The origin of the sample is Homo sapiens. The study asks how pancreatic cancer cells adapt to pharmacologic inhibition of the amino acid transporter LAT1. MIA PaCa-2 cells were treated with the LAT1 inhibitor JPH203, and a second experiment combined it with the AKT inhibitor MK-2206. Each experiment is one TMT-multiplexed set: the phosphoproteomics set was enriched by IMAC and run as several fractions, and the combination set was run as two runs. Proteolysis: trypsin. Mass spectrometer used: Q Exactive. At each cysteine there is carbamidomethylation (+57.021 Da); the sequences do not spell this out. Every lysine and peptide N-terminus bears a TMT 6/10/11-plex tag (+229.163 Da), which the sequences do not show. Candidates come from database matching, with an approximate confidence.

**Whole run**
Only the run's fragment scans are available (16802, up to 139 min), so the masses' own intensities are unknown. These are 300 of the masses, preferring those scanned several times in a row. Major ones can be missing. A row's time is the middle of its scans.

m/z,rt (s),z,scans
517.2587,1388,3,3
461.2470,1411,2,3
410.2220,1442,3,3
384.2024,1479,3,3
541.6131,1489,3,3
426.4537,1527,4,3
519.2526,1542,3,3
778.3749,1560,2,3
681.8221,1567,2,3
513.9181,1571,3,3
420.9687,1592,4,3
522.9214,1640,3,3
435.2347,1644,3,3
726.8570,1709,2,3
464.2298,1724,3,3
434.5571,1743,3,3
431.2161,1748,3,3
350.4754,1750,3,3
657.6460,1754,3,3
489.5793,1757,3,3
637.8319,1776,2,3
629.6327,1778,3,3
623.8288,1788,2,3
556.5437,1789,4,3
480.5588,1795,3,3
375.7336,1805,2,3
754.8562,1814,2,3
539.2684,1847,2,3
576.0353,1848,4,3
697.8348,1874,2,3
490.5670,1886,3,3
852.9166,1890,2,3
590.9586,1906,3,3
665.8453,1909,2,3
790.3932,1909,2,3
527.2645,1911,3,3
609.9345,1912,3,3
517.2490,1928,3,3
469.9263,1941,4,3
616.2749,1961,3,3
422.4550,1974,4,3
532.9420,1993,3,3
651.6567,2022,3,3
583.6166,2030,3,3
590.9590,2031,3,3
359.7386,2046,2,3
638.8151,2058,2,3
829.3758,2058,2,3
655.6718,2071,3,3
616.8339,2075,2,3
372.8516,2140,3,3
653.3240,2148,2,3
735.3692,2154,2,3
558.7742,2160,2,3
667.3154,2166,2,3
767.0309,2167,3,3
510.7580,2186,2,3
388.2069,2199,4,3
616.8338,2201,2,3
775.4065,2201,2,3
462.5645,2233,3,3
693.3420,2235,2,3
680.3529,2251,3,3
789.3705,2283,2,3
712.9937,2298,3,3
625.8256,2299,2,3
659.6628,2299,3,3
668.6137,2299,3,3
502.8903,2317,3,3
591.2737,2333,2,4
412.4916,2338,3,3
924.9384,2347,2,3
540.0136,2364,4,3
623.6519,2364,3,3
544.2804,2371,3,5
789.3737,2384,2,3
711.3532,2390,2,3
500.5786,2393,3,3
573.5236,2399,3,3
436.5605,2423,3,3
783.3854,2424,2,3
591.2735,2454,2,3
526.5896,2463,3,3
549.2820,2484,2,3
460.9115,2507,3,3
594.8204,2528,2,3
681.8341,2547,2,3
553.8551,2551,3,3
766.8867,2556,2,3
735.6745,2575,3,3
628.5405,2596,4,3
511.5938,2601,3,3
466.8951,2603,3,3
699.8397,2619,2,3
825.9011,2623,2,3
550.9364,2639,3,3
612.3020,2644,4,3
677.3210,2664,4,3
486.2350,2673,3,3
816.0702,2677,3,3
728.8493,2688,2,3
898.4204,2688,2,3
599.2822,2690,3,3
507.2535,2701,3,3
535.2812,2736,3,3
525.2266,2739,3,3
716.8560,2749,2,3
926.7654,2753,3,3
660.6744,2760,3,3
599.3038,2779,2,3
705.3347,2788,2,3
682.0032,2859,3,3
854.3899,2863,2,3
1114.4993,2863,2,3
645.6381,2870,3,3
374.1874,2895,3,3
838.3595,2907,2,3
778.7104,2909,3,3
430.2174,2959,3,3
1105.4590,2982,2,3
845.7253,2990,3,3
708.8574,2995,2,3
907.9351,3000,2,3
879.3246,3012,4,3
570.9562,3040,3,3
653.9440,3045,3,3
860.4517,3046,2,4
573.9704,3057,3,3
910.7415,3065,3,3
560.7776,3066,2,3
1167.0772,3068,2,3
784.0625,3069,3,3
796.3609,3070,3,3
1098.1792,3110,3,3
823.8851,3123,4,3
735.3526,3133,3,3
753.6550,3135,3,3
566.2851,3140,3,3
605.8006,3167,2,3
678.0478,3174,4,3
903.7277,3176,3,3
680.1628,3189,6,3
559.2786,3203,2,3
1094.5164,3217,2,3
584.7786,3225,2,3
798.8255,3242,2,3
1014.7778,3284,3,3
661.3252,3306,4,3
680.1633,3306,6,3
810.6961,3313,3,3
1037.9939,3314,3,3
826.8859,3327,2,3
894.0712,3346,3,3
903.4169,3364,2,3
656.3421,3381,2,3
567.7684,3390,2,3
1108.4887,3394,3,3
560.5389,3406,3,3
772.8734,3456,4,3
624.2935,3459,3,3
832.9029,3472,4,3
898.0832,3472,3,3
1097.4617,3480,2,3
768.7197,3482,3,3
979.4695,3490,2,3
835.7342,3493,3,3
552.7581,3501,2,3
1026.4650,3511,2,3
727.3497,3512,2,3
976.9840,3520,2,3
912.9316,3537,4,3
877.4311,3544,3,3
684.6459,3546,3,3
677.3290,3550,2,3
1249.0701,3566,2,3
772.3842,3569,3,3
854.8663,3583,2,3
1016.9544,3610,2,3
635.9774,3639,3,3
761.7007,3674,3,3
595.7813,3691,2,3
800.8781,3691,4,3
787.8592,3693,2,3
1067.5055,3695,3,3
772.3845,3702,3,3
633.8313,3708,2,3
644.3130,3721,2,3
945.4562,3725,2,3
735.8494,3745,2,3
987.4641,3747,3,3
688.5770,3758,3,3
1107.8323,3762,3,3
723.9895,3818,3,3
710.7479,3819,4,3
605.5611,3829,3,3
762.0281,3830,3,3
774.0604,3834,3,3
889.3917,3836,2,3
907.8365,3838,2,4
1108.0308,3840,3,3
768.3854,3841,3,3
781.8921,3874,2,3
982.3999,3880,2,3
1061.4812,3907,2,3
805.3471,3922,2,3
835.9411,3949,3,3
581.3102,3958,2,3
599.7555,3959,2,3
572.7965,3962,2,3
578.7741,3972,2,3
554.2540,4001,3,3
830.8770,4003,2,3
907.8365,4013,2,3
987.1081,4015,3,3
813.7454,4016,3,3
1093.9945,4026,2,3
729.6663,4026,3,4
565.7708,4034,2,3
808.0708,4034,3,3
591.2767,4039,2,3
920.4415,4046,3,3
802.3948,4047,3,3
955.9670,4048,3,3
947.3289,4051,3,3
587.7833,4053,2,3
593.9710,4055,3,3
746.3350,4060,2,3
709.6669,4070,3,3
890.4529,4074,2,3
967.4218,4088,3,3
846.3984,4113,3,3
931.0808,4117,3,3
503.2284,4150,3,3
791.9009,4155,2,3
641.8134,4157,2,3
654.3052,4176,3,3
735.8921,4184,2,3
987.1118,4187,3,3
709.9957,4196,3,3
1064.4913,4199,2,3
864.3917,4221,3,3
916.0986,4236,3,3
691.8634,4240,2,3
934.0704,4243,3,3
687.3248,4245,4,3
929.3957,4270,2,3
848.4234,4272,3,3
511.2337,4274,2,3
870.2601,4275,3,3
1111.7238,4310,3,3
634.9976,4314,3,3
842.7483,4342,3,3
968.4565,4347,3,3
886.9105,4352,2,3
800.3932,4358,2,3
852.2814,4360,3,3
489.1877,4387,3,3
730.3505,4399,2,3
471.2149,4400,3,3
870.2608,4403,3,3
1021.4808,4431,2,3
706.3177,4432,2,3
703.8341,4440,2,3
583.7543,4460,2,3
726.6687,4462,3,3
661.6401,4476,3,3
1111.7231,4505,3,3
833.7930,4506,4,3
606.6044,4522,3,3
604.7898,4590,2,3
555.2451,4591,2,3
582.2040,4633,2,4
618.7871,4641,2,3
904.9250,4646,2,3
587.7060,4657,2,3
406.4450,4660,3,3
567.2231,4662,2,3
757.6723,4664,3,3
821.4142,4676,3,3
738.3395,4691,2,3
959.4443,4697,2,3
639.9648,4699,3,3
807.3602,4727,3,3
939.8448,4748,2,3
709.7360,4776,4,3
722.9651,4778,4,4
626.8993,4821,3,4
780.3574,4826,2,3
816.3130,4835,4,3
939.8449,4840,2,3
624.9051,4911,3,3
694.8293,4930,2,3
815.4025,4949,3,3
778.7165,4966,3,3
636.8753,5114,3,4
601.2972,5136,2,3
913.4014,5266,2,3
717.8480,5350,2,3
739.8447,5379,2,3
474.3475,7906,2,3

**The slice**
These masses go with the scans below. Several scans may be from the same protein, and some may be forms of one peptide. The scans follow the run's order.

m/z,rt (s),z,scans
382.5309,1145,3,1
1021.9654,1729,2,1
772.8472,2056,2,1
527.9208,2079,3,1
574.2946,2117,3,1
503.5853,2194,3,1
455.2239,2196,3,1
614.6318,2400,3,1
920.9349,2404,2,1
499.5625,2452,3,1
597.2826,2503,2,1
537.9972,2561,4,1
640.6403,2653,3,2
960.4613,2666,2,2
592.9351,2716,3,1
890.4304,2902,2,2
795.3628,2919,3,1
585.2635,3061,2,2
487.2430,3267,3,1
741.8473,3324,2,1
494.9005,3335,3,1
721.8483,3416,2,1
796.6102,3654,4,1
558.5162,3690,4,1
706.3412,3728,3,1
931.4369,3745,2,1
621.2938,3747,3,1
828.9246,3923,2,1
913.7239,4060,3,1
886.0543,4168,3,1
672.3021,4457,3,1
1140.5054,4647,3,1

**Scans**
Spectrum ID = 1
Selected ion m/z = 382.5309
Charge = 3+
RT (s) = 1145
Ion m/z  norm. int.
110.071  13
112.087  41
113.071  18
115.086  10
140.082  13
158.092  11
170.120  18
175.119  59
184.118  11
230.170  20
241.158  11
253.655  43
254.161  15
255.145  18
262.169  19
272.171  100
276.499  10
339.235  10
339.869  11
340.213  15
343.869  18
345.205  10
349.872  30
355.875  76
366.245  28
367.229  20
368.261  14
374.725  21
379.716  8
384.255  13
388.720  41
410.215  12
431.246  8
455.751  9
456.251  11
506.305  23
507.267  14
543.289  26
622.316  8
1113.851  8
Annotated peaks:
* 175.12 = y1 +R
* 272.17 = y2 +P
* 367.23 = b1 +H
* 184.12 = b1++
* 262.17 = b2++ +R
* 158.09 = y1-NH3
* 254.16 = y2-H2O
* 255.15 = y2-NH3
* 506.31 = b2-NH3
* 253.66 = b2-NH3++
* 345.21 = b4-H2O++
* 388.72 = b5-H3PO4++
* 339.24 = a1
* 349.87 = precursor-H3PO4+++
* 110.07 = immonium H
* 112.09 = immonium R-NH3
* 230.17 = cleaved tag
Hits:
1) HRPSS[Phospho]PR: 0.85
2) HRPS[Phospho]SPR: 0.15
Protein: Ubiquitin carboxyl-terminal hydrolase 42 (USP42, Q9H9J4)

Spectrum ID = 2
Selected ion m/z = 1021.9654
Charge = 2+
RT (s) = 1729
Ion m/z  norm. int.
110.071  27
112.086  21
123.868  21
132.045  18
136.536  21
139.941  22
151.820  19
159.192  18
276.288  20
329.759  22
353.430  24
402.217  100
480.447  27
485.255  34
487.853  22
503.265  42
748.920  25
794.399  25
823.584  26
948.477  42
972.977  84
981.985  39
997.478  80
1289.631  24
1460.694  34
Annotated peaks:
* 997.48 = y11
* 402.22 = b2 +GD
* 503.27 = b3 +T
* 794.40 = b6 +PGH
* 485.26 = b3-H2O
* 948.48 = b8-H3PO4
* 972.98 = precursor-H3PO4++
* 110.07 = immonium H
* 112.09 = immonium R-NH3
Hits:
1) GDTPGHAT[Phospho]PGHGGATSSAR: 0.60
Protein: Splicing factor 3B subunit 1 (SF3B1, O75533), if the peptide is right

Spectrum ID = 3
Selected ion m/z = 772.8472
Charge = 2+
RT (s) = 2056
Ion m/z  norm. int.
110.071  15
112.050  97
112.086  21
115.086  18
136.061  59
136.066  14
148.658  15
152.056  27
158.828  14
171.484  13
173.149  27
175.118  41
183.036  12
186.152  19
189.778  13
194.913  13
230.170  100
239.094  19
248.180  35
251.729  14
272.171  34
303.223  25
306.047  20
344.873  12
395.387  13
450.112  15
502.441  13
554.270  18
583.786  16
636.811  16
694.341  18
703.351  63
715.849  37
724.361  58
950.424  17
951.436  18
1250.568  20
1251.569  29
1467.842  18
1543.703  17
Annotated peaks:
* 175.12 = y1 +R
* 272.17 = y2 +P
* 694.34 = y5 +VRS[Phospho]
* 950.42 = b6
* 636.81 = b9-H3PO4++
* 303.22 = a1
* 112.09 = immonium R-NH3
* 230.17 = cleaved tag
* 951.44 = b6 M+1
Hits:
1) TACECVRS[Phospho]PR: 0.45
Protein: BLOC-2 complex member HPS5 (HPS5, Q9UPZ3), if the peptide is right

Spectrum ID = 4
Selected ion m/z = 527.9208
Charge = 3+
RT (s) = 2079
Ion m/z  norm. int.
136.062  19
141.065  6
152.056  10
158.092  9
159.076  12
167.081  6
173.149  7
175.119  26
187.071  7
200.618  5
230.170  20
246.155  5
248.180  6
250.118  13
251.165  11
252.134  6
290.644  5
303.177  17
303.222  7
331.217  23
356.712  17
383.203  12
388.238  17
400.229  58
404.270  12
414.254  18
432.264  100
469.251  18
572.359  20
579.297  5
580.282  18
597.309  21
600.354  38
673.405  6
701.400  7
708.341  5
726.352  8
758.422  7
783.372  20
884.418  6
Annotated peaks:
* 175.12 = y1 +R
* 246.16 = y2 +A
* 303.18 = y3 +G
* 400.23 = y4 +P
* 200.62 = y4++
* 331.22 = b1 +T
* 432.26 = b2 +T
* 600.35 = b4 +PA
* 701.40 = b5 +T
* 758.42 = b6 +G
* 158.09 = y1-NH3
* 383.20 = y4-NH3
* 469.25 = y5-H3PO4
* 597.31 = y6-H3PO4
* 726.35 = y7-H3PO4
* 783.37 = y8-H3PO4
* 884.42 = y9-H3PO4
* 414.25 = b2-H2O
* 303.22 = a1
* 404.27 = a2
* 572.36 = a4
* 673.41 = a5
* 141.07 = internal TG-H2O
* 159.08 = internal TG
* 187.07 = internal GE
* 230.17 = cleaved tag
Hits:
1) TTPATGEQS[Phospho]PGAR: 0.99
Protein: NEDD4-like E3 ubiquitin-protein ligase WWP2 (WWP2, O00308)

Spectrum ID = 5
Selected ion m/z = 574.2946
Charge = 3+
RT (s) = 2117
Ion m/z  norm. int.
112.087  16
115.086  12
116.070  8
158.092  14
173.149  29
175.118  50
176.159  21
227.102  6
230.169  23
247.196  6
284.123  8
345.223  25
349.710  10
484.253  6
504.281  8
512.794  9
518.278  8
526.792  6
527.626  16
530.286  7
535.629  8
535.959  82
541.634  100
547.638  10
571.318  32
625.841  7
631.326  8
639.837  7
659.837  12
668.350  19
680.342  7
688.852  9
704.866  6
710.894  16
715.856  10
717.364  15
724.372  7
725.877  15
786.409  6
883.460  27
Annotated peaks:
* 175.12 = y1 +R
* 345.22 = y3 +GL
* 571.32 = y5 +PE
* 786.41 = y7 +SQ
* 883.46 = y8 +P
* 158.09 = y1-NH3
* 526.79 = b7-H3PO4++
* 639.84 = b9-H3PO4++
* 668.35 = b10-H3PO4++
* 541.63 = precursor-H3PO4+++
* 227.10 = internal PE
* 284.12 = internal PEG
* 112.09 = immonium R-NH3
* 230.17 = cleaved tag
Hits:
1) S[Phospho]RERPSQPEGLR: 0.99
Protein: Eukaryotic translation initiation factor 4 gamma 1 (EIF4G1, Q04637)

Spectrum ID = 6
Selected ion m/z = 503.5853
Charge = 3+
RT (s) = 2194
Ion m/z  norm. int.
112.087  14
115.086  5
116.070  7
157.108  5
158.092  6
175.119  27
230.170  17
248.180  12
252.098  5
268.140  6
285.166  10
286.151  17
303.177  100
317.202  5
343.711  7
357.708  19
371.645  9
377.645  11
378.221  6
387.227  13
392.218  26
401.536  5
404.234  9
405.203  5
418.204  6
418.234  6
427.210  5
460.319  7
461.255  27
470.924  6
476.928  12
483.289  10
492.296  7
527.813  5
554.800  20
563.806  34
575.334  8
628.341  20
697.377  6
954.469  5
Annotated peaks:
* 175.12 = y1 +R
* 303.18 = y2 +Q
* 418.20 = y3 +D
* 628.34 = y5 +PL
* 317.20 = b1 +S
* 404.23 = b2 +S
* 461.26 = b3 +G
* 357.71 = b5++ +PR
* 157.11 = y1-H2O
* 158.09 = y1-NH3
* 285.17 = y2-H2O
* 286.15 = y2-NH3
* 697.38 = b5-NH3
* 392.22 = b6-H3PO4++
* 554.80 = b9-H3PO4++
* 470.92 = precursor-H3PO4+++
* 112.09 = immonium R-NH3
* 230.17 = cleaved tag
Hits:
1) SSGPRS[Phospho]PLDQR: 0.99
Protein: Chromodomain-helicase-DNA-binding protein 1 (CHD1, O14646)

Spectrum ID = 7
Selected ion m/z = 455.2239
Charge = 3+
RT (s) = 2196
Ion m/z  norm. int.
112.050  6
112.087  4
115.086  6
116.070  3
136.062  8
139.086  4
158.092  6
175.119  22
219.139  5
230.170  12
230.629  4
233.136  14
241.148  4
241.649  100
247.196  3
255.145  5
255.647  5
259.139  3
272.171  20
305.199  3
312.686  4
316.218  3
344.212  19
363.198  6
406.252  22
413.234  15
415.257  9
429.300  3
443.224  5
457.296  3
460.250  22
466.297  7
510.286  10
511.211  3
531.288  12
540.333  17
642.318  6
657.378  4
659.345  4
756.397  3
Annotated peaks:
* 175.12 = y1 +R
* 363.20 = y3 +ST
* 460.25 = y4 +P
* 230.63 = y4++
* 531.29 = y5 +A
* 659.35 = y6 +Q
* 756.40 = y7 +P
* 344.21 = b1 +N
* 511.21 = b2 +S[Phospho]
* 158.09 = y1-NH3
* 259.14 = y2-NH3
* 443.22 = y4-NH3
* 642.32 = y6-NH3
* 413.23 = b2-H3PO4
* 510.29 = b3-H3PO4
* 316.22 = a1
* 112.09 = immonium R-NH3
* 230.17 = cleaved tag
Hits:
1) NS[Phospho]PPQAPSTR: 0.99
Protein: Serine/threonine-protein kinase 11-interacting protein (STK11IP, Q8N1F8)

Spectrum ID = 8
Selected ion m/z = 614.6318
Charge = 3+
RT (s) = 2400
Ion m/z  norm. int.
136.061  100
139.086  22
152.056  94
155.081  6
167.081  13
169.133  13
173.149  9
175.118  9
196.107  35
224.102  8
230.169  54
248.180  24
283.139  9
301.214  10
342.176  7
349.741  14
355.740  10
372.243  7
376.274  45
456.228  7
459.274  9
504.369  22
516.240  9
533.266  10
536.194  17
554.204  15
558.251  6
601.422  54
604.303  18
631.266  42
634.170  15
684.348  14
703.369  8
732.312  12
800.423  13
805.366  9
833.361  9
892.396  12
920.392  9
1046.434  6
Annotated peaks:
* 175.12 = y1 +R
* 533.27 = y5
* 604.30 = y6 +A
* 703.37 = y7 +V
* 800.42 = y8 +P
* 372.24 = b2 +AA
* 459.27 = b3 +S
* 342.18 = y3-NH3
* 516.24 = y5-NH3
* 230.17 = cleaved tag
Hits:
1) AASSSS[Phospho]PGSPVASSPSR with an M+1 precursor: 0.50
2) AASSS[Phospho]SPGSPVASSPSR with an M+1 precursor: 0.15
3) AASS[Phospho]SSPGSPVASSPSR with an M+1 precursor: 0.15
4) AASSSSPGS[Phospho]PVASSPSR with an M+1 precursor: 0.15
Protein: Golgi-specific brefeldin A-resistance guanine nucleotide exchange factor 1 (GBF1, Q92538)

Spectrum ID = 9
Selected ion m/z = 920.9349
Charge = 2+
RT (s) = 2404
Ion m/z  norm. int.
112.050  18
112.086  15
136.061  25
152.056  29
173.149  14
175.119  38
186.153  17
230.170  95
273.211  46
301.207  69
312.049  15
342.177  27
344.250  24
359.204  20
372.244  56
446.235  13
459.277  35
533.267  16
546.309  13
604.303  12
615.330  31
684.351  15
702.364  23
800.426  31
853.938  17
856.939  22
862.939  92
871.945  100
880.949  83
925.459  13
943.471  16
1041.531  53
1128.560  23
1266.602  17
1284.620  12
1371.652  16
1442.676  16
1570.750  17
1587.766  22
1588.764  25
Annotated peaks:
* 175.12 = y1 +R
* 359.20 = y3 +PS
* 446.24 = y4 +S
* 533.27 = y5 +S
* 604.30 = y6 +A
* 800.43 = y8 +PV
* 1041.53 = y11 +PGS
* 1128.56 = y12 +S
* 301.21 = b1 +A
* 372.24 = b2 +A
* 459.28 = b3 +S
* 546.31 = b4 +S
* 342.18 = y3-NH3
* 1284.62 = y14-H3PO4
* 1371.65 = y15-H3PO4
* 1442.68 = y16-H3PO4
* 615.33 = b5-H3PO4
* 702.36 = b6-H3PO4
* 943.47 = b9-H3PO4
* 273.21 = a1
* 344.25 = a2
* 871.95 = precursor-H3PO4++
* 112.09 = immonium R-NH3
* 230.17 = cleaved tag
Hits:
1) AASSS[Phospho]SPGSPVASSPSR: 0.80
2) AASSSS[Phospho]PGSPVASSPSR: 0.20
Protein: Golgi-specific brefeldin A-resistance guanine nucleotide exchange factor 1 (GBF1, Q92538)

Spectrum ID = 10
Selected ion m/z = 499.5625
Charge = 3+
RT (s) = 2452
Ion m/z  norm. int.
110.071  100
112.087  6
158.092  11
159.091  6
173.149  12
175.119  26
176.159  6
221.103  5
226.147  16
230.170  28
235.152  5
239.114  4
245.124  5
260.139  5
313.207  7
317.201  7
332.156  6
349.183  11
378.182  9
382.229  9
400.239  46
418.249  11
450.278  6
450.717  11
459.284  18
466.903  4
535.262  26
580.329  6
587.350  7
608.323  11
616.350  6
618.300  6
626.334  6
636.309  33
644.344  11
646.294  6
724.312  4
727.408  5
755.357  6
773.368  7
Annotated peaks:
* 175.12 = y1 +R
* 349.18 = y3 +SS
* 535.26 = y4 +W
* 636.31 = y5 +T
* 773.37 = y6 +H
* 317.20 = b1 +S
* 724.31 = b4 +T[Phospho]PE
* 158.09 = y1-NH3
* 245.12 = y2-NH3
* 332.16 = y3-NH3
* 618.30 = y5-H2O
* 755.36 = y6-H2O
* 378.18 = y6-H2O++
* 400.24 = b2-H3PO4
* 626.33 = b4-H3PO4
* 466.90 = precursor-H3PO4+++
* 221.10 = internal HT-H2O
* 239.11 = internal HT
* 110.07 = immonium H
* 112.09 = immonium R-NH3
* 159.09 = immonium W
* 230.17 = cleaved tag
Hits:
1) ST[Phospho]PEHTWSSR: 0.85
2) STPEHT[Phospho]WSSR: 0.15
Protein: Chromodomain-helicase-DNA-binding protein 1 (CHD1, O14646)

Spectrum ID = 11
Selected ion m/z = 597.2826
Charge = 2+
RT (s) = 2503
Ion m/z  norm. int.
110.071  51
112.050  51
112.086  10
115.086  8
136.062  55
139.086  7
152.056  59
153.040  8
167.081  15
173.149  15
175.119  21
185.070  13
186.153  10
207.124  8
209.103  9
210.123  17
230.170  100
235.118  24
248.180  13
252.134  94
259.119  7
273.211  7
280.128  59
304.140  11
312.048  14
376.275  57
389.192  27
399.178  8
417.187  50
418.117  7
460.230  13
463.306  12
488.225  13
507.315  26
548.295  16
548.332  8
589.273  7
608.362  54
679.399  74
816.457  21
Annotated peaks: none made
Hits: not identified

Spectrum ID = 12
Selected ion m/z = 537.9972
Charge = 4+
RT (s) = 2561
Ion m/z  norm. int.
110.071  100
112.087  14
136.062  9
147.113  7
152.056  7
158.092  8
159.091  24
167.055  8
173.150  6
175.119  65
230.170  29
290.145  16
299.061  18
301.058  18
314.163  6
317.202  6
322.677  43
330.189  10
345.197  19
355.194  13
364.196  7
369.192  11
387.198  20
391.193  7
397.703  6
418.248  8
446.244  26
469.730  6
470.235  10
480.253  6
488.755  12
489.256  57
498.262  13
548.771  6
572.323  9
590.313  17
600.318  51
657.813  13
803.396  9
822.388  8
Annotated peaks:
* 175.12 = y1 +R
* 290.15 = y2 +D
* 391.19 = y3 +T
* 322.68 = y5++ +PR
* 345.20 = b1 +D
* 446.24 = b2 +T
* 600.32 = b4 +PG
* 369.19 = b5++ +H
* 397.70 = b6++ +G
* 469.73 = b8++ +SG
* 158.09 = y1-NH3
* 314.16 = y5-NH3++
* 364.20 = y6-H3PO4++
* 657.81 = y12-H3PO4++
* 317.20 = a1
* 418.25 = a2
* 572.32 = a4
* 470.24 = internal PRTD
* 110.07 = immonium H
* 112.09 = immonium R-NH3
* 159.09 = immonium W
* 230.17 = cleaved tag
Hits:
1) DTPGHGSGWAET[Phospho]PRTDR: 0.98
Protein: Splicing factor 3B subunit 1 (SF3B1, O75533)

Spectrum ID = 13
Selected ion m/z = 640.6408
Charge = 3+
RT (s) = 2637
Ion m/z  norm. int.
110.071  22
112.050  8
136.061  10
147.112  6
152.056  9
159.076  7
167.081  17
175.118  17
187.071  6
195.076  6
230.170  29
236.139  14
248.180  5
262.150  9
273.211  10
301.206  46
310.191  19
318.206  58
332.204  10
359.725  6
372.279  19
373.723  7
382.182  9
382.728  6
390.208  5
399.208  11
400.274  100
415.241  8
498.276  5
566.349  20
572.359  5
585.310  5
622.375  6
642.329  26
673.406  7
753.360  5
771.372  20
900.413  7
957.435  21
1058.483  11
Annotated peaks:
* 175.12 = y1 +R
* 262.15 = y2 +S
* 399.21 = y3 +H
* 498.28 = y4 +V
* 585.31 = y5 +S
* 642.33 = y6 +G
* 771.37 = y7 +E
* 900.41 = y8 +E
* 957.44 = y9 +G
* 1058.48 = y10 +T
* 301.21 = b1 +A
* 400.27 = b2 +V
* 382.18 = y3-NH3
* 753.36 = y7-H2O
* 566.35 = b4-H3PO4
* 273.21 = a1
* 372.28 = a2
* 159.08 = internal TG
* 187.07 = internal GE
* 110.07 = immonium H
* 230.17 = cleaved tag
Hits:
1) AVPS[Phospho]PTTGEEGSVHSR: 0.95
Protein: NHS-like protein 1 (NHSL1, Q5SYE7)

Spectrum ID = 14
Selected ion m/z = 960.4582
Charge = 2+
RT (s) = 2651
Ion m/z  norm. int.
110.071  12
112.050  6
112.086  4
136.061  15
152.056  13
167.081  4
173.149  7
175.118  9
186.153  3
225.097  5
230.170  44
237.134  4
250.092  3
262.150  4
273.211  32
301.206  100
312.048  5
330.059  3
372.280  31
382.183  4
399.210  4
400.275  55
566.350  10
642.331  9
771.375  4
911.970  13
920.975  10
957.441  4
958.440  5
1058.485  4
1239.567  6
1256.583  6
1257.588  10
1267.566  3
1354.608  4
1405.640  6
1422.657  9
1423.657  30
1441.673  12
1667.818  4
Same neutral mass as scan 13, at another charge and at about the same time. The peaks in common include scan 13's b2, y1, y2, y3, y6, y7, y9 and y10.
Annotated peaks:
* 175.12 = y1 +R
* 262.15 = y2 +S
* 399.21 = y3 +H
* 642.33 = y6 +GSV
* 771.38 = y7 +E
* 957.44 = y9 +GE
* 1058.49 = y10 +T
* 1256.58 = y12 +PT
* 301.21 = b1 +A
* 400.28 = b2 +V
* 382.18 = y3-NH3
* 1239.57 = y12-NH3
* 566.35 = b4-H3PO4
* 273.21 = a1
* 372.28 = a2
* 225.10 = internal HS
* 237.13 = internal VH
* 110.07 = immonium H
* 112.09 = immonium R-NH3
* 230.17 = cleaved tag
* 958.44 = y9 M+1
Hits:
1) AVPS[Phospho]PTTGEEGSVHSR: 0.99
Protein: NHS-like protein 1 (NHSL1, Q5SYE7)

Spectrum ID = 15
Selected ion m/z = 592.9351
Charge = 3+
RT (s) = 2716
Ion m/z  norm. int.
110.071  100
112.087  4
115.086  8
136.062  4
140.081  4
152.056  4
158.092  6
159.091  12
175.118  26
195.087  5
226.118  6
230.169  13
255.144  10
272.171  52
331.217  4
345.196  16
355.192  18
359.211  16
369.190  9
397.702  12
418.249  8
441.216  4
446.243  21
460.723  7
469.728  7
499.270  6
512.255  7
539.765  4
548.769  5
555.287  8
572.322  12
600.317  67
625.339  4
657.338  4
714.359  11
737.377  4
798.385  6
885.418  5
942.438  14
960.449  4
Compared with scan 12, the neutral mass is about 372.18 Da lighter. Recurring here: scan 12's b1, b2, b4, b5++, b6++, b8++ and y1.
Annotated peaks:
* 175.12 = y1 +R
* 272.17 = y2 +P
* 345.20 = b1 +D
* 446.24 = b2 +T
* 600.32 = b4 +PG
* 737.38 = b5 +H
* 369.19 = b5++
* 397.70 = b6++ +G
* 441.22 = b7++ +S
* 469.73 = b8++ +G
* 158.09 = y1-NH3
* 255.14 = y2-NH3
* 555.29 = y5-H3PO4
* 798.39 = y7-H3PO4
* 885.42 = y8-H3PO4
* 942.44 = y9-H3PO4
* 460.72 = b8-H2O++
* 418.25 = a2
* 572.32 = a4
* 195.09 = internal GH
* 110.07 = immonium H
* 112.09 = immonium R-NH3
* 159.09 = immonium W
* 230.17 = cleaved tag
Hits:
1) DTPGHGSGWAET[Phospho]PR: 0.99
Protein: Splicing factor 3B subunit 1 (SF3B1, O75533)

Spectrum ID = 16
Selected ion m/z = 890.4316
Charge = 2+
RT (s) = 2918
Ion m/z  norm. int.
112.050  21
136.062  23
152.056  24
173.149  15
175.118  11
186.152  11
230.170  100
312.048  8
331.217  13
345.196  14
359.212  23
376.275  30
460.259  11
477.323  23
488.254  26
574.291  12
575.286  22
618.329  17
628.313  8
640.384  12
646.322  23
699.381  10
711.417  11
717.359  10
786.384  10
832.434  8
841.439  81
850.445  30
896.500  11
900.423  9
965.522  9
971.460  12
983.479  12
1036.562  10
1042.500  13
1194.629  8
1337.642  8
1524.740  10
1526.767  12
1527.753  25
Annotated peaks:
* 376.28 = y1 +K
* 477.32 = y2 +T
* 640.38 = y3 +Y
* 711.42 = y4 +A
* 896.50 = y7 +GGA
* 359.21 = b1 +E
* 488.25 = b2 +E
* 575.29 = b3 +S
* 646.32 = b4 +A
* 717.36 = b5 +A
* 965.52 = y8-H3PO4
* 1036.56 = y9-H3PO4
* 1194.63 = y11-H3PO4
* 628.31 = b4-H2O
* 786.38 = b6-H3PO4
* 900.42 = b8-H3PO4
* 971.46 = b9-H3PO4
* 1042.50 = b10-H3PO4
* 331.22 = a1
* 460.26 = a2
* 618.33 = a4
* 841.44 = precursor-H3PO4++
* 230.17 = cleaved tag
Hits:
1) EESAAS[Phospho]GGAAYTK: 0.99
Protein: Thyroid hormone receptor-associated protein 3 (THRAP3, Q9Y2W1)

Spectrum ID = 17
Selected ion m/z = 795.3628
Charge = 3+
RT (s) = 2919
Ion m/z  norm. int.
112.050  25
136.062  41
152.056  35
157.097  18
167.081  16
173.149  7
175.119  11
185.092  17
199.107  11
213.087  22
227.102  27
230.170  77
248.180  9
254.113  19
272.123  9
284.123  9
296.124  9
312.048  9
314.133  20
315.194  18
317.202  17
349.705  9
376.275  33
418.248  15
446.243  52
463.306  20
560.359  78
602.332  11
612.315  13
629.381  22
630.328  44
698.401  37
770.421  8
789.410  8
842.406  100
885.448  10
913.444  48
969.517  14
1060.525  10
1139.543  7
Annotated peaks:
* 376.28 = y1 +K
* 463.31 = y2 +S
* 560.36 = y3 +P
* 317.20 = b1 +S
* 446.24 = b2 +E
* 630.33 = b4 +PS
* 842.41 = b6 +PD
* 913.44 = b7 +A
* 1139.54 = b9 +PE
* 629.38 = y4-H3PO4
* 315.19 = y4-H3PO4++
* 789.41 = y5-H3PO4
* 1060.53 = y8-H3PO4
* 612.32 = b4-H2O
* 418.25 = a2
* 602.33 = a4
* 885.45 = a7
* 157.10 = internal PS-CO
* 167.08 = internal PS-H2O
* 185.09 = internal PS
* 199.11 = internal EP-CO
* 213.09 = internal PD
* 227.10 = internal EP
* 254.11 = internal SPS-H2O
* 272.12 = internal SPS
* 284.12 = internal PDA
* 296.12 = internal EPS-H2O
* 314.13 = internal EPS
* 230.17 = cleaved tag
Hits:
1) SEPSPDAPESPSSCS[Phospho]PSK: 0.98
Protein: NHS-like protein 1 (NHSL1, Q5SYE7)

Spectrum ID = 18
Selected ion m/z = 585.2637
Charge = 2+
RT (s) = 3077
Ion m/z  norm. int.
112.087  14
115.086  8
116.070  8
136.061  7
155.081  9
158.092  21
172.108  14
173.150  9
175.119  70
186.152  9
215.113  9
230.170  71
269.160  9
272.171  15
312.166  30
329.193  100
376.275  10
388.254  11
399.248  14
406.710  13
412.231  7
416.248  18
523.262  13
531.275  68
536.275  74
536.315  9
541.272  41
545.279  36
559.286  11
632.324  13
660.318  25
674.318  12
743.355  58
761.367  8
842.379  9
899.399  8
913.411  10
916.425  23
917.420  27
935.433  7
Annotated peaks:
* 175.12 = y1 +R
* 329.19 = y3 +PG
* 416.25 = b1 +W
* 531.28 = b2 +D
* 660.32 = b3 +E
* 158.09 = y1-NH3
* 215.11 = y2-NH3
* 312.17 = y3-NH3
* 412.23 = y4-H3PO4
* 541.27 = y5-H3PO4
* 743.36 = b4-H3PO4
* 388.25 = a1
* 632.32 = a3
* 536.28 = precursor-H3PO4++
* 155.08 = internal PG
* 112.09 = immonium R-NH3
* 230.17 = cleaved tag
Hits:
1) WDET[Phospho]PGR: 0.99
Protein: Splicing factor 3B subunit 1 (SF3B1, O75533)

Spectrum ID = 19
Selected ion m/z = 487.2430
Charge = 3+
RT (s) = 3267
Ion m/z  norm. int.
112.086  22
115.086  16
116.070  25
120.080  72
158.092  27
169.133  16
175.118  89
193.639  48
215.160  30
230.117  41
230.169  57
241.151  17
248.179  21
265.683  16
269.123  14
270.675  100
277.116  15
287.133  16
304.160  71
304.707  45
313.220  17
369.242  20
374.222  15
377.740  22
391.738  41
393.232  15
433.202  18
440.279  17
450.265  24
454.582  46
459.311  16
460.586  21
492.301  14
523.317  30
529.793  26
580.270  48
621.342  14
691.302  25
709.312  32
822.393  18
Annotated peaks:
* 175.12 = y1 +R
* 304.16 = y2 +E
* 433.20 = y3 +E
* 580.27 = y4 +F
* 709.31 = y5 +E
* 822.39 = y6 +L
* 193.64 = b1++ +R
* 158.09 = y1-NH3
* 287.13 = y2-NH3
* 691.30 = y5-H2O
* 440.28 = b2-NH3
* 270.68 = b3-H3PO4++
* 391.74 = b5-H3PO4++
* 529.79 = b7-H3PO4++
* 454.58 = precursor-H3PO4+++
* 277.12 = internal EF
* 112.09 = immonium R-NH3
* 120.08 = immonium F
* 230.17 = cleaved tag
Hits:
1) RAT[Phospho]LEFEER: 0.99
Protein: Protein phosphatase Slingshot homolog 2 (SSH2, Q76I76)

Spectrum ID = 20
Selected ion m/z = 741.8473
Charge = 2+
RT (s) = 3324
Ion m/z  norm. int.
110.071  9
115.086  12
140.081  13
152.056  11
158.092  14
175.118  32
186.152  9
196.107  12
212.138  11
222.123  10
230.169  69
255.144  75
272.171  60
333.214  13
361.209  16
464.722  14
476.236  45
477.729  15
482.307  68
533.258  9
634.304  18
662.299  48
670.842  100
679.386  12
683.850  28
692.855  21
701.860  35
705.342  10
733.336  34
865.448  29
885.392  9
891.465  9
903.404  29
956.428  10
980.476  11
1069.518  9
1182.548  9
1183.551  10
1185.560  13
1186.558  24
Annotated peaks:
* 175.12 = y1 +R
* 272.17 = y2 +P
* 482.31 = y4 +PL
* 361.21 = b1 +M
* 476.24 = b2 +D
* 533.26 = b3 +G
* 662.30 = b4 +E
* 733.34 = b5 +A
* 158.09 = y1-NH3
* 255.14 = y2-NH3
* 903.40 = b7-H3PO4
* 333.21 = a1
* 634.30 = a4
* 705.34 = a5
* 692.86 = precursor-H3PO4++
* 230.17 = cleaved tag
Hits:
1) MDGEATS[Phospho]PLPR: 0.90
2) MDGEAT[Phospho]SPLPR: 0.05
Protein: Pleckstrin homology-like domain family B member 1 (PHLDB1, Q86UU1)

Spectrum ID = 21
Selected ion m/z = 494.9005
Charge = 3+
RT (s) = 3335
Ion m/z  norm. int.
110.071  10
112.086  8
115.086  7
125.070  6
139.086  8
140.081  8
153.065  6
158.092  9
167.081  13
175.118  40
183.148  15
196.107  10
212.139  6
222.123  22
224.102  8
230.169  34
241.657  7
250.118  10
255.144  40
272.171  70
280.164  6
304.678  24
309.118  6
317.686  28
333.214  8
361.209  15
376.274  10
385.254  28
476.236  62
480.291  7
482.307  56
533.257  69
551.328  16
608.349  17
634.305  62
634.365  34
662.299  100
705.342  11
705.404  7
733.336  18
Same neutral mass as scan 20, in a different charge state and at about the same time. The peaks in common include that scan's b1, b2, b3, b4, b5, y1, y2 and y4.
Annotated peaks:
* 175.12 = y1 +R
* 272.17 = y2 +P
* 385.25 = y3 +L
* 482.31 = y4 +P
* 241.66 = y4++
* 361.21 = b1 +M
* 476.24 = b2 +D
* 533.26 = b3 +G
* 662.30 = b4 +E
* 733.34 = b5 +A
* 158.09 = y1-NH3
* 255.14 = y2-NH3
* 551.33 = y5-H3PO4
* 333.21 = a1
* 634.31 = a4
* 705.34 = a5
* 112.09 = immonium R-NH3
* 230.17 = cleaved tag
Hits:
1) MDGEATS[Phospho]PLPR: 0.98
Protein: Pleckstrin homology-like domain family B member 1 (PHLDB1, Q86UU1)

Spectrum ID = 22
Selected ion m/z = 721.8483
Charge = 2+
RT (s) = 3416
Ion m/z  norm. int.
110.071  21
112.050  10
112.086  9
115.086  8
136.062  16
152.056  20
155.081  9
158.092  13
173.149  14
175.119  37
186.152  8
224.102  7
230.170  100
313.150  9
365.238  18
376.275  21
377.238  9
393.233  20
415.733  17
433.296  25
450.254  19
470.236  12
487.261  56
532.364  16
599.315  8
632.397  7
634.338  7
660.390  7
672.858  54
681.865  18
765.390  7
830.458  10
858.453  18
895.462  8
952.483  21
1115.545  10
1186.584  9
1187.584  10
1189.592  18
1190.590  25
Annotated peaks:
* 175.12 = y1 +R
* 487.26 = y5
* 393.23 = b1 +Y
* 450.25 = b2 +G
* 660.39 = b4 +PL
* 158.09 = y1-NH3
* 470.24 = y5-NH3
* 895.46 = y9-H3PO4
* 952.48 = y10-H3PO4
* 858.45 = b6-H3PO4
* 365.24 = a1
* 632.40 = a4
* 672.86 = precursor-H3PO4++
* 313.15 = internal PGSA
* 112.09 = immonium R-NH3
* 230.17 = cleaved tag
Hits:
1) YGPLS[Phospho]EPGSAR: 0.99
Protein: WD repeat-containing protein 13 (WDR13, Q9H1Z4)

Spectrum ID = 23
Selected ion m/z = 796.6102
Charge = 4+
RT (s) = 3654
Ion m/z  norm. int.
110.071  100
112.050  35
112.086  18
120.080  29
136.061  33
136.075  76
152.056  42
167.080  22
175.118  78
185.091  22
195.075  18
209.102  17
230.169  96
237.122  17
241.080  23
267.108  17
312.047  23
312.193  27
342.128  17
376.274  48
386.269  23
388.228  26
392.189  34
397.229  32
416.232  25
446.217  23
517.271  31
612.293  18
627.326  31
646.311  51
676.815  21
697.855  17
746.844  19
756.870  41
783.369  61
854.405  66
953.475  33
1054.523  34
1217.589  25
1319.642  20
Annotated peaks:
* 175.12 = y1 +R
* 388.23 = y3 +NV
* 517.27 = y4 +E
* 646.31 = y5 +E
* 783.37 = y6 +H
* 392.19 = y6++
* 854.41 = y7 +A
* 953.48 = y8 +V
* 1054.52 = y9 +T
* 1217.59 = y10 +Y
* 386.27 = b1 +R
* 312.19 = b4-H3PO4++
* 446.22 = b6-H3PO4++
* 167.08 = internal PS-H2O
* 185.09 = internal PS
* 209.10 = internal AH
* 267.11 = internal HE
* 110.07 = immonium H
* 112.09 = immonium R-NH3
* 120.08 = immonium F
* 136.08 = immonium Y
* 230.17 = cleaved tag
Hits:
1) RAPS[Phospho]TS[Phospho]PSFEGTQETYTVAHEENVR with an M+1 precursor: 0.70
2) RAPS[Phospho]T[Phospho]SPSFEGTQETYTVAHEENVR with an M+1 precursor: 0.10
3) RAPST[Phospho]S[Phospho]PSFEGTQETYTVAHEENVR with an M+1 precursor: 0.10
Protein: MAPK regulated corepressor interacting protein 2 (MCRIP2, Q9BUT9)

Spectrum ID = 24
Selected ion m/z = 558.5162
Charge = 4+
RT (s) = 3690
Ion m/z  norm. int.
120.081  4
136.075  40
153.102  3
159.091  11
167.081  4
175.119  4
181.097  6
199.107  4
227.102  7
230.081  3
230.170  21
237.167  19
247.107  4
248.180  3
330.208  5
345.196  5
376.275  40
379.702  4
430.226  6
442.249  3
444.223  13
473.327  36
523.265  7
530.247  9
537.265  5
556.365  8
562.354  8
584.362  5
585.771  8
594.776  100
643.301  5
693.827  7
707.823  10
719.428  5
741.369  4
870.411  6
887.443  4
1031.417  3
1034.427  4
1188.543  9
Annotated peaks:
* 376.28 = y1 +K
* 473.33 = y2 +P
* 237.17 = y2++
* 379.70 = b4++
* 887.44 = b5 +E
* 444.22 = b5++
* 537.27 = b6++ +W
* 1188.54 = b7 +D
* 594.78 = b7++
* 643.30 = b8++ +P
* 707.82 = b9++ +E
* 556.37 = y3-H3PO4
* 719.43 = y4-H3PO4
* 741.37 = b4-NH3
* 870.41 = b5-NH3
* 585.77 = b7-H2O++
* 199.11 = internal PE-CO
* 227.10 = internal PE
* 136.08 = immonium Y
* 159.09 = immonium W
* 230.17 = cleaved tag
Hits:
1) NREEEWDPEYT[Phospho]PK: 0.98
Protein: Thyroid hormone receptor-associated protein 3 (THRAP3, Q9Y2W1)

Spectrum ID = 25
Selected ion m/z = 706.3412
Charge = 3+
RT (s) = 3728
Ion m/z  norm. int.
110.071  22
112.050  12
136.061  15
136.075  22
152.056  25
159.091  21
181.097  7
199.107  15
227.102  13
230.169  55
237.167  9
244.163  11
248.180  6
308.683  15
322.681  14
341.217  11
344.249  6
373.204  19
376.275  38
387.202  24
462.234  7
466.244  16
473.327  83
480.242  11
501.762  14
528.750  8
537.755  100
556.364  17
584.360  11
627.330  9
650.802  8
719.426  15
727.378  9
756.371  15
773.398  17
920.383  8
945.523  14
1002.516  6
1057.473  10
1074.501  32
Relative to scan 24, the neutral mass is about 114.03 Da lighter. The peaks in common include that scan's y1, y2 and y2++. Shifted by that mass, divided by the ion's charge: that scan's b4++ to 322.68 (b3++ here), b5 to 773.40 (b4 here), b5++ to 387.20 (b4++ here), b6++ to 480.24 (b5++ here), b7 to 1074.50 (b6 here).
Annotated peaks:
* 376.28 = y1 +K
* 473.33 = y2 +P
* 237.17 = y2++
* 322.68 = b3++ +REE
* 773.40 = b4 +E
* 387.20 = b4++
* 480.24 = b5++ +W
* 1074.50 = b6 +D
* 537.76 = b6++
* 650.80 = b8++ +PE
* 556.36 = y3-H3PO4
* 719.43 = y4-H3PO4
* 945.52 = y6-H3PO4
* 627.33 = b3-NH3
* 756.37 = b4-NH3
* 1057.47 = b6-NH3
* 528.75 = b6-H2O++
* 199.11 = internal PE-CO
* 227.10 = internal PE
* 136.08 = immonium Y
* 159.09 = immonium W
* 230.17 = cleaved tag
Hits:
1) REEEWDPEYT[Phospho]PK: 0.99
Protein: Thyroid hormone receptor-associated protein 3 (THRAP3, Q9Y2W1)

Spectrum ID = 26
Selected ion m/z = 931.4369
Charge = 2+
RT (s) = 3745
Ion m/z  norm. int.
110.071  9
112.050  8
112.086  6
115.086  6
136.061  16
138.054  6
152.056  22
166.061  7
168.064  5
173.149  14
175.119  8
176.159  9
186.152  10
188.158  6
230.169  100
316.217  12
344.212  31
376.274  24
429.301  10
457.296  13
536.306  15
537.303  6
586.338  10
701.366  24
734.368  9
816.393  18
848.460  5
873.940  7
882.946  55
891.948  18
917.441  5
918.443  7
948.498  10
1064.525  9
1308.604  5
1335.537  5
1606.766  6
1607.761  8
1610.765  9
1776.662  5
Annotated peaks:
* 376.27 = y1 +K
* 536.31 = y2 +C
* 344.21 = b1 +N
* 457.30 = b2 +L
* 586.34 = b3 +E
* 701.37 = b4 +D
* 816.39 = b5 +D
* 917.44 = b6 +T
* 734.37 = y4-H3PO4
* 948.50 = y6-H3PO4
* 316.22 = a1
* 429.30 = a2
* 230.17 = cleaved tag
Hits:
1) NLEDDTLS[Phospho]ECK: 0.98
Protein: Zinc finger protein 638 (ZNF638, Q14966)

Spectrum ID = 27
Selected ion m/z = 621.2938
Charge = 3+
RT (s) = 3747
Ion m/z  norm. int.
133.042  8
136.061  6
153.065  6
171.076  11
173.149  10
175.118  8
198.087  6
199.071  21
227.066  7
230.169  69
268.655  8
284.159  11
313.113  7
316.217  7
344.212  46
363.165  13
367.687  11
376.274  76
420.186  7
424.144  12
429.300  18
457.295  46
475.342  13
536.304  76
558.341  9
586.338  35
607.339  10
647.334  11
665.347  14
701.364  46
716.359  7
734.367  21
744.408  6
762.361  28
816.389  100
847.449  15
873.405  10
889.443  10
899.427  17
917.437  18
Same neutral mass as scan 26, in a different charge state and at about the same time. The peaks in common include scan 26's b1, b2, b3, b4, b5, b6, y1 and y2.
Annotated peaks:
* 376.27 = y1 +K
* 536.30 = y2 +C
* 268.66 = y2++
* 665.35 = y3 +E
* 344.21 = b1 +N
* 457.30 = b2 +L
* 586.34 = b3 +E
* 701.36 = b4 +D
* 816.39 = b5 +D
* 917.44 = b6 +T
* 647.33 = y3-H2O
* 734.37 = y4-H3PO4
* 367.69 = y4-H3PO4++
* 847.45 = y5-H3PO4
* 899.43 = b6-H2O
* 316.22 = a1
* 429.30 = a2
* 558.34 = a3
* 889.44 = a6
* 133.04 = immonium C(cam)
* 230.17 = cleaved tag
Hits:
1) NLEDDTLS[Phospho]ECK: 0.99
Protein: Zinc finger protein 638 (ZNF638, Q14966)

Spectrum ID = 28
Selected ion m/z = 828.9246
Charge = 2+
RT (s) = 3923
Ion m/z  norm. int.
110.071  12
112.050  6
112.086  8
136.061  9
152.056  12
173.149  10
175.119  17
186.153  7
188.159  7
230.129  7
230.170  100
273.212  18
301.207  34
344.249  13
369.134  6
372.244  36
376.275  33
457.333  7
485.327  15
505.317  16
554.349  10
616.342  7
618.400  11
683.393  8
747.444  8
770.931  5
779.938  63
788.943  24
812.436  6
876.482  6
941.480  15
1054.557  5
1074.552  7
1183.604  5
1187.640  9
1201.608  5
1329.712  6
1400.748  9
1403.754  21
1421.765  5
Annotated peaks:
* 376.28 = y1 +K
* 505.32 = y2 +E
* 618.40 = y3 +L
* 747.44 = y4 +E
* 876.48 = y5 +E
* 301.21 = b1 +A
* 372.24 = b2 +A
* 485.33 = b3 +L
* 1074.55 = y7-H3PO4
* 1187.64 = y8-H3PO4
* 554.35 = b4-H3PO4
* 683.39 = b5-H3PO4
* 812.44 = b6-H3PO4
* 941.48 = b7-H3PO4
* 1054.56 = b8-H3PO4
* 1183.60 = b9-H3PO4
* 273.21 = a1
* 344.25 = a2
* 457.33 = a3
* 779.94 = precursor-H3PO4++
* 230.17 = cleaved tag
Hits:
1) AALS[Phospho]EEELEK: 0.90
Protein: Eukaryotic translation initiation factor 4 gamma 1 (EIF4G1, Q04637)

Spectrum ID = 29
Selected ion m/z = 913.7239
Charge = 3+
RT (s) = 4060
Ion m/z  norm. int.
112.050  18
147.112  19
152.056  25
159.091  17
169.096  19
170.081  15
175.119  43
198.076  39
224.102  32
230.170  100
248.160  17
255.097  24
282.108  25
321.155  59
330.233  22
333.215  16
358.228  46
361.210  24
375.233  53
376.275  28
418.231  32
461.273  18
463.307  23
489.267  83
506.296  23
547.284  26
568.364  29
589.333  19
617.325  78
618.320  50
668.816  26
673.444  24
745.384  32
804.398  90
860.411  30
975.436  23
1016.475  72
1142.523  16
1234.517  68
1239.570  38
Annotated peaks:
* 175.12 = y1 +R
* 375.23 = y3 +VT
* 547.28 = y5 +GD
* 618.32 = y6 +A
* 804.40 = y7 +W
* 1016.48 = y9 +PD
* 361.21 = b1 +M
* 418.23 = b2 +G
* 489.27 = b3 +A
* 617.33 = b4 +Q
* 745.38 = b5 +Q
* 860.41 = b6 +D
* 975.44 = b7 +D
* 1234.52 = b10 +GSD
* 1142.52 = y11-H3PO4
* 1239.57 = y12-H3PO4
* 668.82 = y13-H3PO4++
* 333.22 = a1
* 461.27 = a3
* 589.33 = a4
* 169.10 = internal AP
* 159.09 = immonium W
* 230.17 = cleaved tag
Hits:
1) MGAQQDDGSDAPPGS[Phospho]PDWAGDVTR: 0.99
Protein: Rho guanine nucleotide exchange factor 17 (ARHGEF17, Q96PE2)

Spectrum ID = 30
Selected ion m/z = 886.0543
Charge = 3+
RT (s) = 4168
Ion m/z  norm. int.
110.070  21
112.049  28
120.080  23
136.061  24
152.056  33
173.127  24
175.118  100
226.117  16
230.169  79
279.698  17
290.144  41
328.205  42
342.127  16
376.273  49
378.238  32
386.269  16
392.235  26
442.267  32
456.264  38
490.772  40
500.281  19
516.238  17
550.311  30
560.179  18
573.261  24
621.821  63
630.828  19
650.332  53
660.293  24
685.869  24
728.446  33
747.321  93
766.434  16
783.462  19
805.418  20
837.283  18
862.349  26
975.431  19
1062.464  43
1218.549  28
Annotated peaks:
* 175.12 = y1 +R
* 290.14 = y2 +D
* 516.24 = y4 +PE
* 573.26 = y5 +G
* 660.29 = y6 +S
* 747.32 = y7 +S
* 862.35 = y8 +D
* 975.43 = y9 +L
* 1062.46 = y10 +S
* 1218.55 = y12 +GV
* 386.27 = b1 +R
* 328.21 = b4-H3PO4++
* 783.46 = b5-H3PO4
* 392.24 = b5-H3PO4++
* 456.26 = b6-H3PO4++
* 342.13 = internal PED
* 120.08 = immonium F
* 230.17 = cleaved tag
Hits:
1) RTVS[Phospho]QQS[Phospho]FDGVSLDSSGPEDR: 0.80
2) RT[Phospho]VSQQS[Phospho]FDGVSLDSSGPEDR: 0.10
Protein: Bridge-like lipid transfer protein family member 3A (BLTP3A, Q6BDS2)

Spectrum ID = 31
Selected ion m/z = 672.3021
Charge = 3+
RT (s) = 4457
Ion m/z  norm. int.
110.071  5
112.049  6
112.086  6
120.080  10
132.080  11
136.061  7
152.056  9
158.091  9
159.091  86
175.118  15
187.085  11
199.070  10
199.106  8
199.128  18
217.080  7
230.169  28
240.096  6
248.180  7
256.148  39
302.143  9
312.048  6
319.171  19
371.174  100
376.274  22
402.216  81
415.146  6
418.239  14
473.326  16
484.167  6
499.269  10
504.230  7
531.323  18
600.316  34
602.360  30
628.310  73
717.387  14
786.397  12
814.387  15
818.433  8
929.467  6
Annotated peaks:
* 175.12 = y1 +R
* 319.17 = y3 +GS
* 418.24 = y4 +V
* 531.32 = y5 +L
* 602.36 = y6 +A
* 717.39 = y7 +D
* 818.43 = y8 +T
* 402.22 = b2 +GD
* 499.27 = b3 +P
* 628.31 = b4 +E
* 814.39 = b5 +W
* 158.09 = y1-NH3
* 302.14 = y3-NH3
* 929.47 = y9-H2O
* 600.32 = a4
* 786.40 = a5
* 199.07 = internal TD-H2O
* 217.08 = internal TD
* 112.09 = immonium R-NH3
* 159.09 = immonium W
* 230.17 = cleaved tag
Hits:
1) GDPEWSS[Phospho]ETDALVGSR: 0.60
2) GDPEWS[Phospho]SETDALVGSR: 0.35
Protein: Transmembrane protein 179B (TMEM179B, Q7Z7N9)

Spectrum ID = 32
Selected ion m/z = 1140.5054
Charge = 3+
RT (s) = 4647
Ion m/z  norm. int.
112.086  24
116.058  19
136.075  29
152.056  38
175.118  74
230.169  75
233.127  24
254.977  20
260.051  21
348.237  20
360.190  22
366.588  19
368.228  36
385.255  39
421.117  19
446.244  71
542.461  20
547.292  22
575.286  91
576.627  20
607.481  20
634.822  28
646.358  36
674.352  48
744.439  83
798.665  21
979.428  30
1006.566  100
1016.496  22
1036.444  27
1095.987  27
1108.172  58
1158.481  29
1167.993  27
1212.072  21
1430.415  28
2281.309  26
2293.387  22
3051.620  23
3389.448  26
Annotated peaks:
* 175.12 = y1 +R
* 385.26 = y3 +PL
* 744.44 = y6 +PYV
* 1006.57 = y8 +YV
* 446.24 = b2 +TD
* 575.29 = b3 +E
* 674.35 = b4 +V
* 368.23 = y3-NH3
* 634.82 = b11-H3PO4++
* 1036.44 = b18-H3PO4++
* 1158.48 = b20-H3PO4++
* 547.29 = a3
* 646.36 = a4
* 360.19 = internal YVP
* 112.09 = immonium R-NH3
* 136.08 = immonium Y
* 230.17 = cleaved tag
Hits:
1) TDEVPAGGSRS[Phospho]EAEDEDDEDYVPYVPLR: 0.60
2) TDEVPAGGS[Phospho]RSEAEDEDDEDYVPYVPLR: 0.25
Protein: Probable ATP-dependent RNA helicase DDX41 (DDX41, Q9UJV9)

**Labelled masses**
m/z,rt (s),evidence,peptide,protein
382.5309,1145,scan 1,HRPSS[Phospho]PR (site uncertain),USP42
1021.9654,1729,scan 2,GDTPGHAT[Phospho]PGHGGATSSAR (uncertain),"SF3B1, if the peptide is right"
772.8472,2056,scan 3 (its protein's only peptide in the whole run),TACECVRS[Phospho]PR (only a guess),"HPS5, if the peptide is right (rests on one peptide)"
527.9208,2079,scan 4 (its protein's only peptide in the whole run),TTPATGEQS[Phospho]PGAR,WWP2 (rests on one peptide)
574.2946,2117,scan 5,S[Phospho]RERPSQPEGLR,EIF4G1
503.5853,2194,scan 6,SSGPRS[Phospho]PLDQR,CHD1
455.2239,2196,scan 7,NS[Phospho]PPQAPSTR,STK11IP
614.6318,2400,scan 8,AASSSS[Phospho]PGSPVASSPSR with an M+1 precursor (site uncertain),GBF1
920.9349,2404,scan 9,AASSS[Phospho]SPGSPVASSPSR (site uncertain),GBF1
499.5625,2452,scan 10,ST[Phospho]PEHTWSSR (site uncertain),CHD1
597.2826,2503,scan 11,unassigned,-
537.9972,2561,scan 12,DTPGHGSGWAET[Phospho]PRTDR,SF3B1
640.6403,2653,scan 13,AVPS[Phospho]PTTGEEGSVHSR,NHSL1
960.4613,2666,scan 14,AVPS[Phospho]PTTGEEGSVHSR,NHSL1
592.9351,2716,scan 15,DTPGHGSGWAET[Phospho]PR,SF3B1
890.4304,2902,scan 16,EESAAS[Phospho]GGAAYTK,THRAP3
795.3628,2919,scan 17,SEPSPDAPESPSSCS[Phospho]PSK,NHSL1
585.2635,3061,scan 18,WDET[Phospho]PGR,SF3B1
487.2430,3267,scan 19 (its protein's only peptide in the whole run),RAT[Phospho]LEFEER,SSH2 (rests on one peptide)
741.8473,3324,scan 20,MDGEATS[Phospho]PLPR (site uncertain),PHLDB1
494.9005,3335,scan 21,MDGEATS[Phospho]PLPR,PHLDB1
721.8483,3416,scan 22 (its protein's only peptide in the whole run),YGPLS[Phospho]EPGSAR,WDR13 (rests on one peptide)
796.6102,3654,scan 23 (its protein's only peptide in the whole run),RAPS[Phospho]TS[Phospho]PSFEGTQETYTVAHEENVR with an M+1 precursor (site uncertain),MCRIP2 (rests on one peptide)
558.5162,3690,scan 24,NREEEWDPEYT[Phospho]PK,THRAP3
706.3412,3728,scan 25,REEEWDPEYT[Phospho]PK,THRAP3
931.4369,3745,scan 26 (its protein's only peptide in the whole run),NLEDDTLS[Phospho]ECK,ZNF638 (rests on one peptide)
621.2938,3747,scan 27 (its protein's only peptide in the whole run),NLEDDTLS[Phospho]ECK,ZNF638 (rests on one peptide)
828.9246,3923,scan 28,AALS[Phospho]EEELEK,EIF4G1
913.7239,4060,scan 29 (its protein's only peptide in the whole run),MGAQQDDGSDAPPGS[Phospho]PDWAGDVTR,ARHGEF17 (rests on one peptide)
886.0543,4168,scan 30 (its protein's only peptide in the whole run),RTVS[Phospho]QQS[Phospho]FDGVSLDSSGPEDR (site uncertain),BLTP3A (rests on one peptide)
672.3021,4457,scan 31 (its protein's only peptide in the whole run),GDPEWSS[Phospho]ETDALVGSR (site uncertain),TMEM179B (rests on one peptide)
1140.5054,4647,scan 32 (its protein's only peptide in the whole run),TDEVPAGGSRS[Phospho]EAEDEDDEDYVPYVPLR (site uncertain),DDX41 (rests on one peptide)

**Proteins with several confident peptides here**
- Scans 5 and 28: 2 peptides of Eukaryotic translation initiation factor 4 gamma 1 (EIF4G1, Q04637). These scans cover residues 1194-1205 and 1235-1244 of its 1599 residues.
- Scans 6 and 10: 2 peptides of Chromodomain-helicase-DNA-binding protein 1 (CHD1, O14646). These scans cover residues 1672-1682 and 1699-1708 of its 1710 residues.
- Scans 12, 15 and 18: 3 peptides of Splicing factor 3B subunit 1 (SF3B1, O75533). These scans cover residues 232-238 and 302-318 of its 1304 residues. Scan 2 may belong here too.
- Scans 13, 14 and 17: 2 peptides of NHS-like protein 1 (NHSL1, Q5SYE7). These scans cover residues 1230-1245 and 1458-1475 of its 1610 residues.
- Scans 16, 24 and 25: 3 peptides of Thyroid hormone receptor-associated protein 3 (THRAP3, Q9Y2W1). These scans cover residues 334-346 and 864-876 of its 955 residues.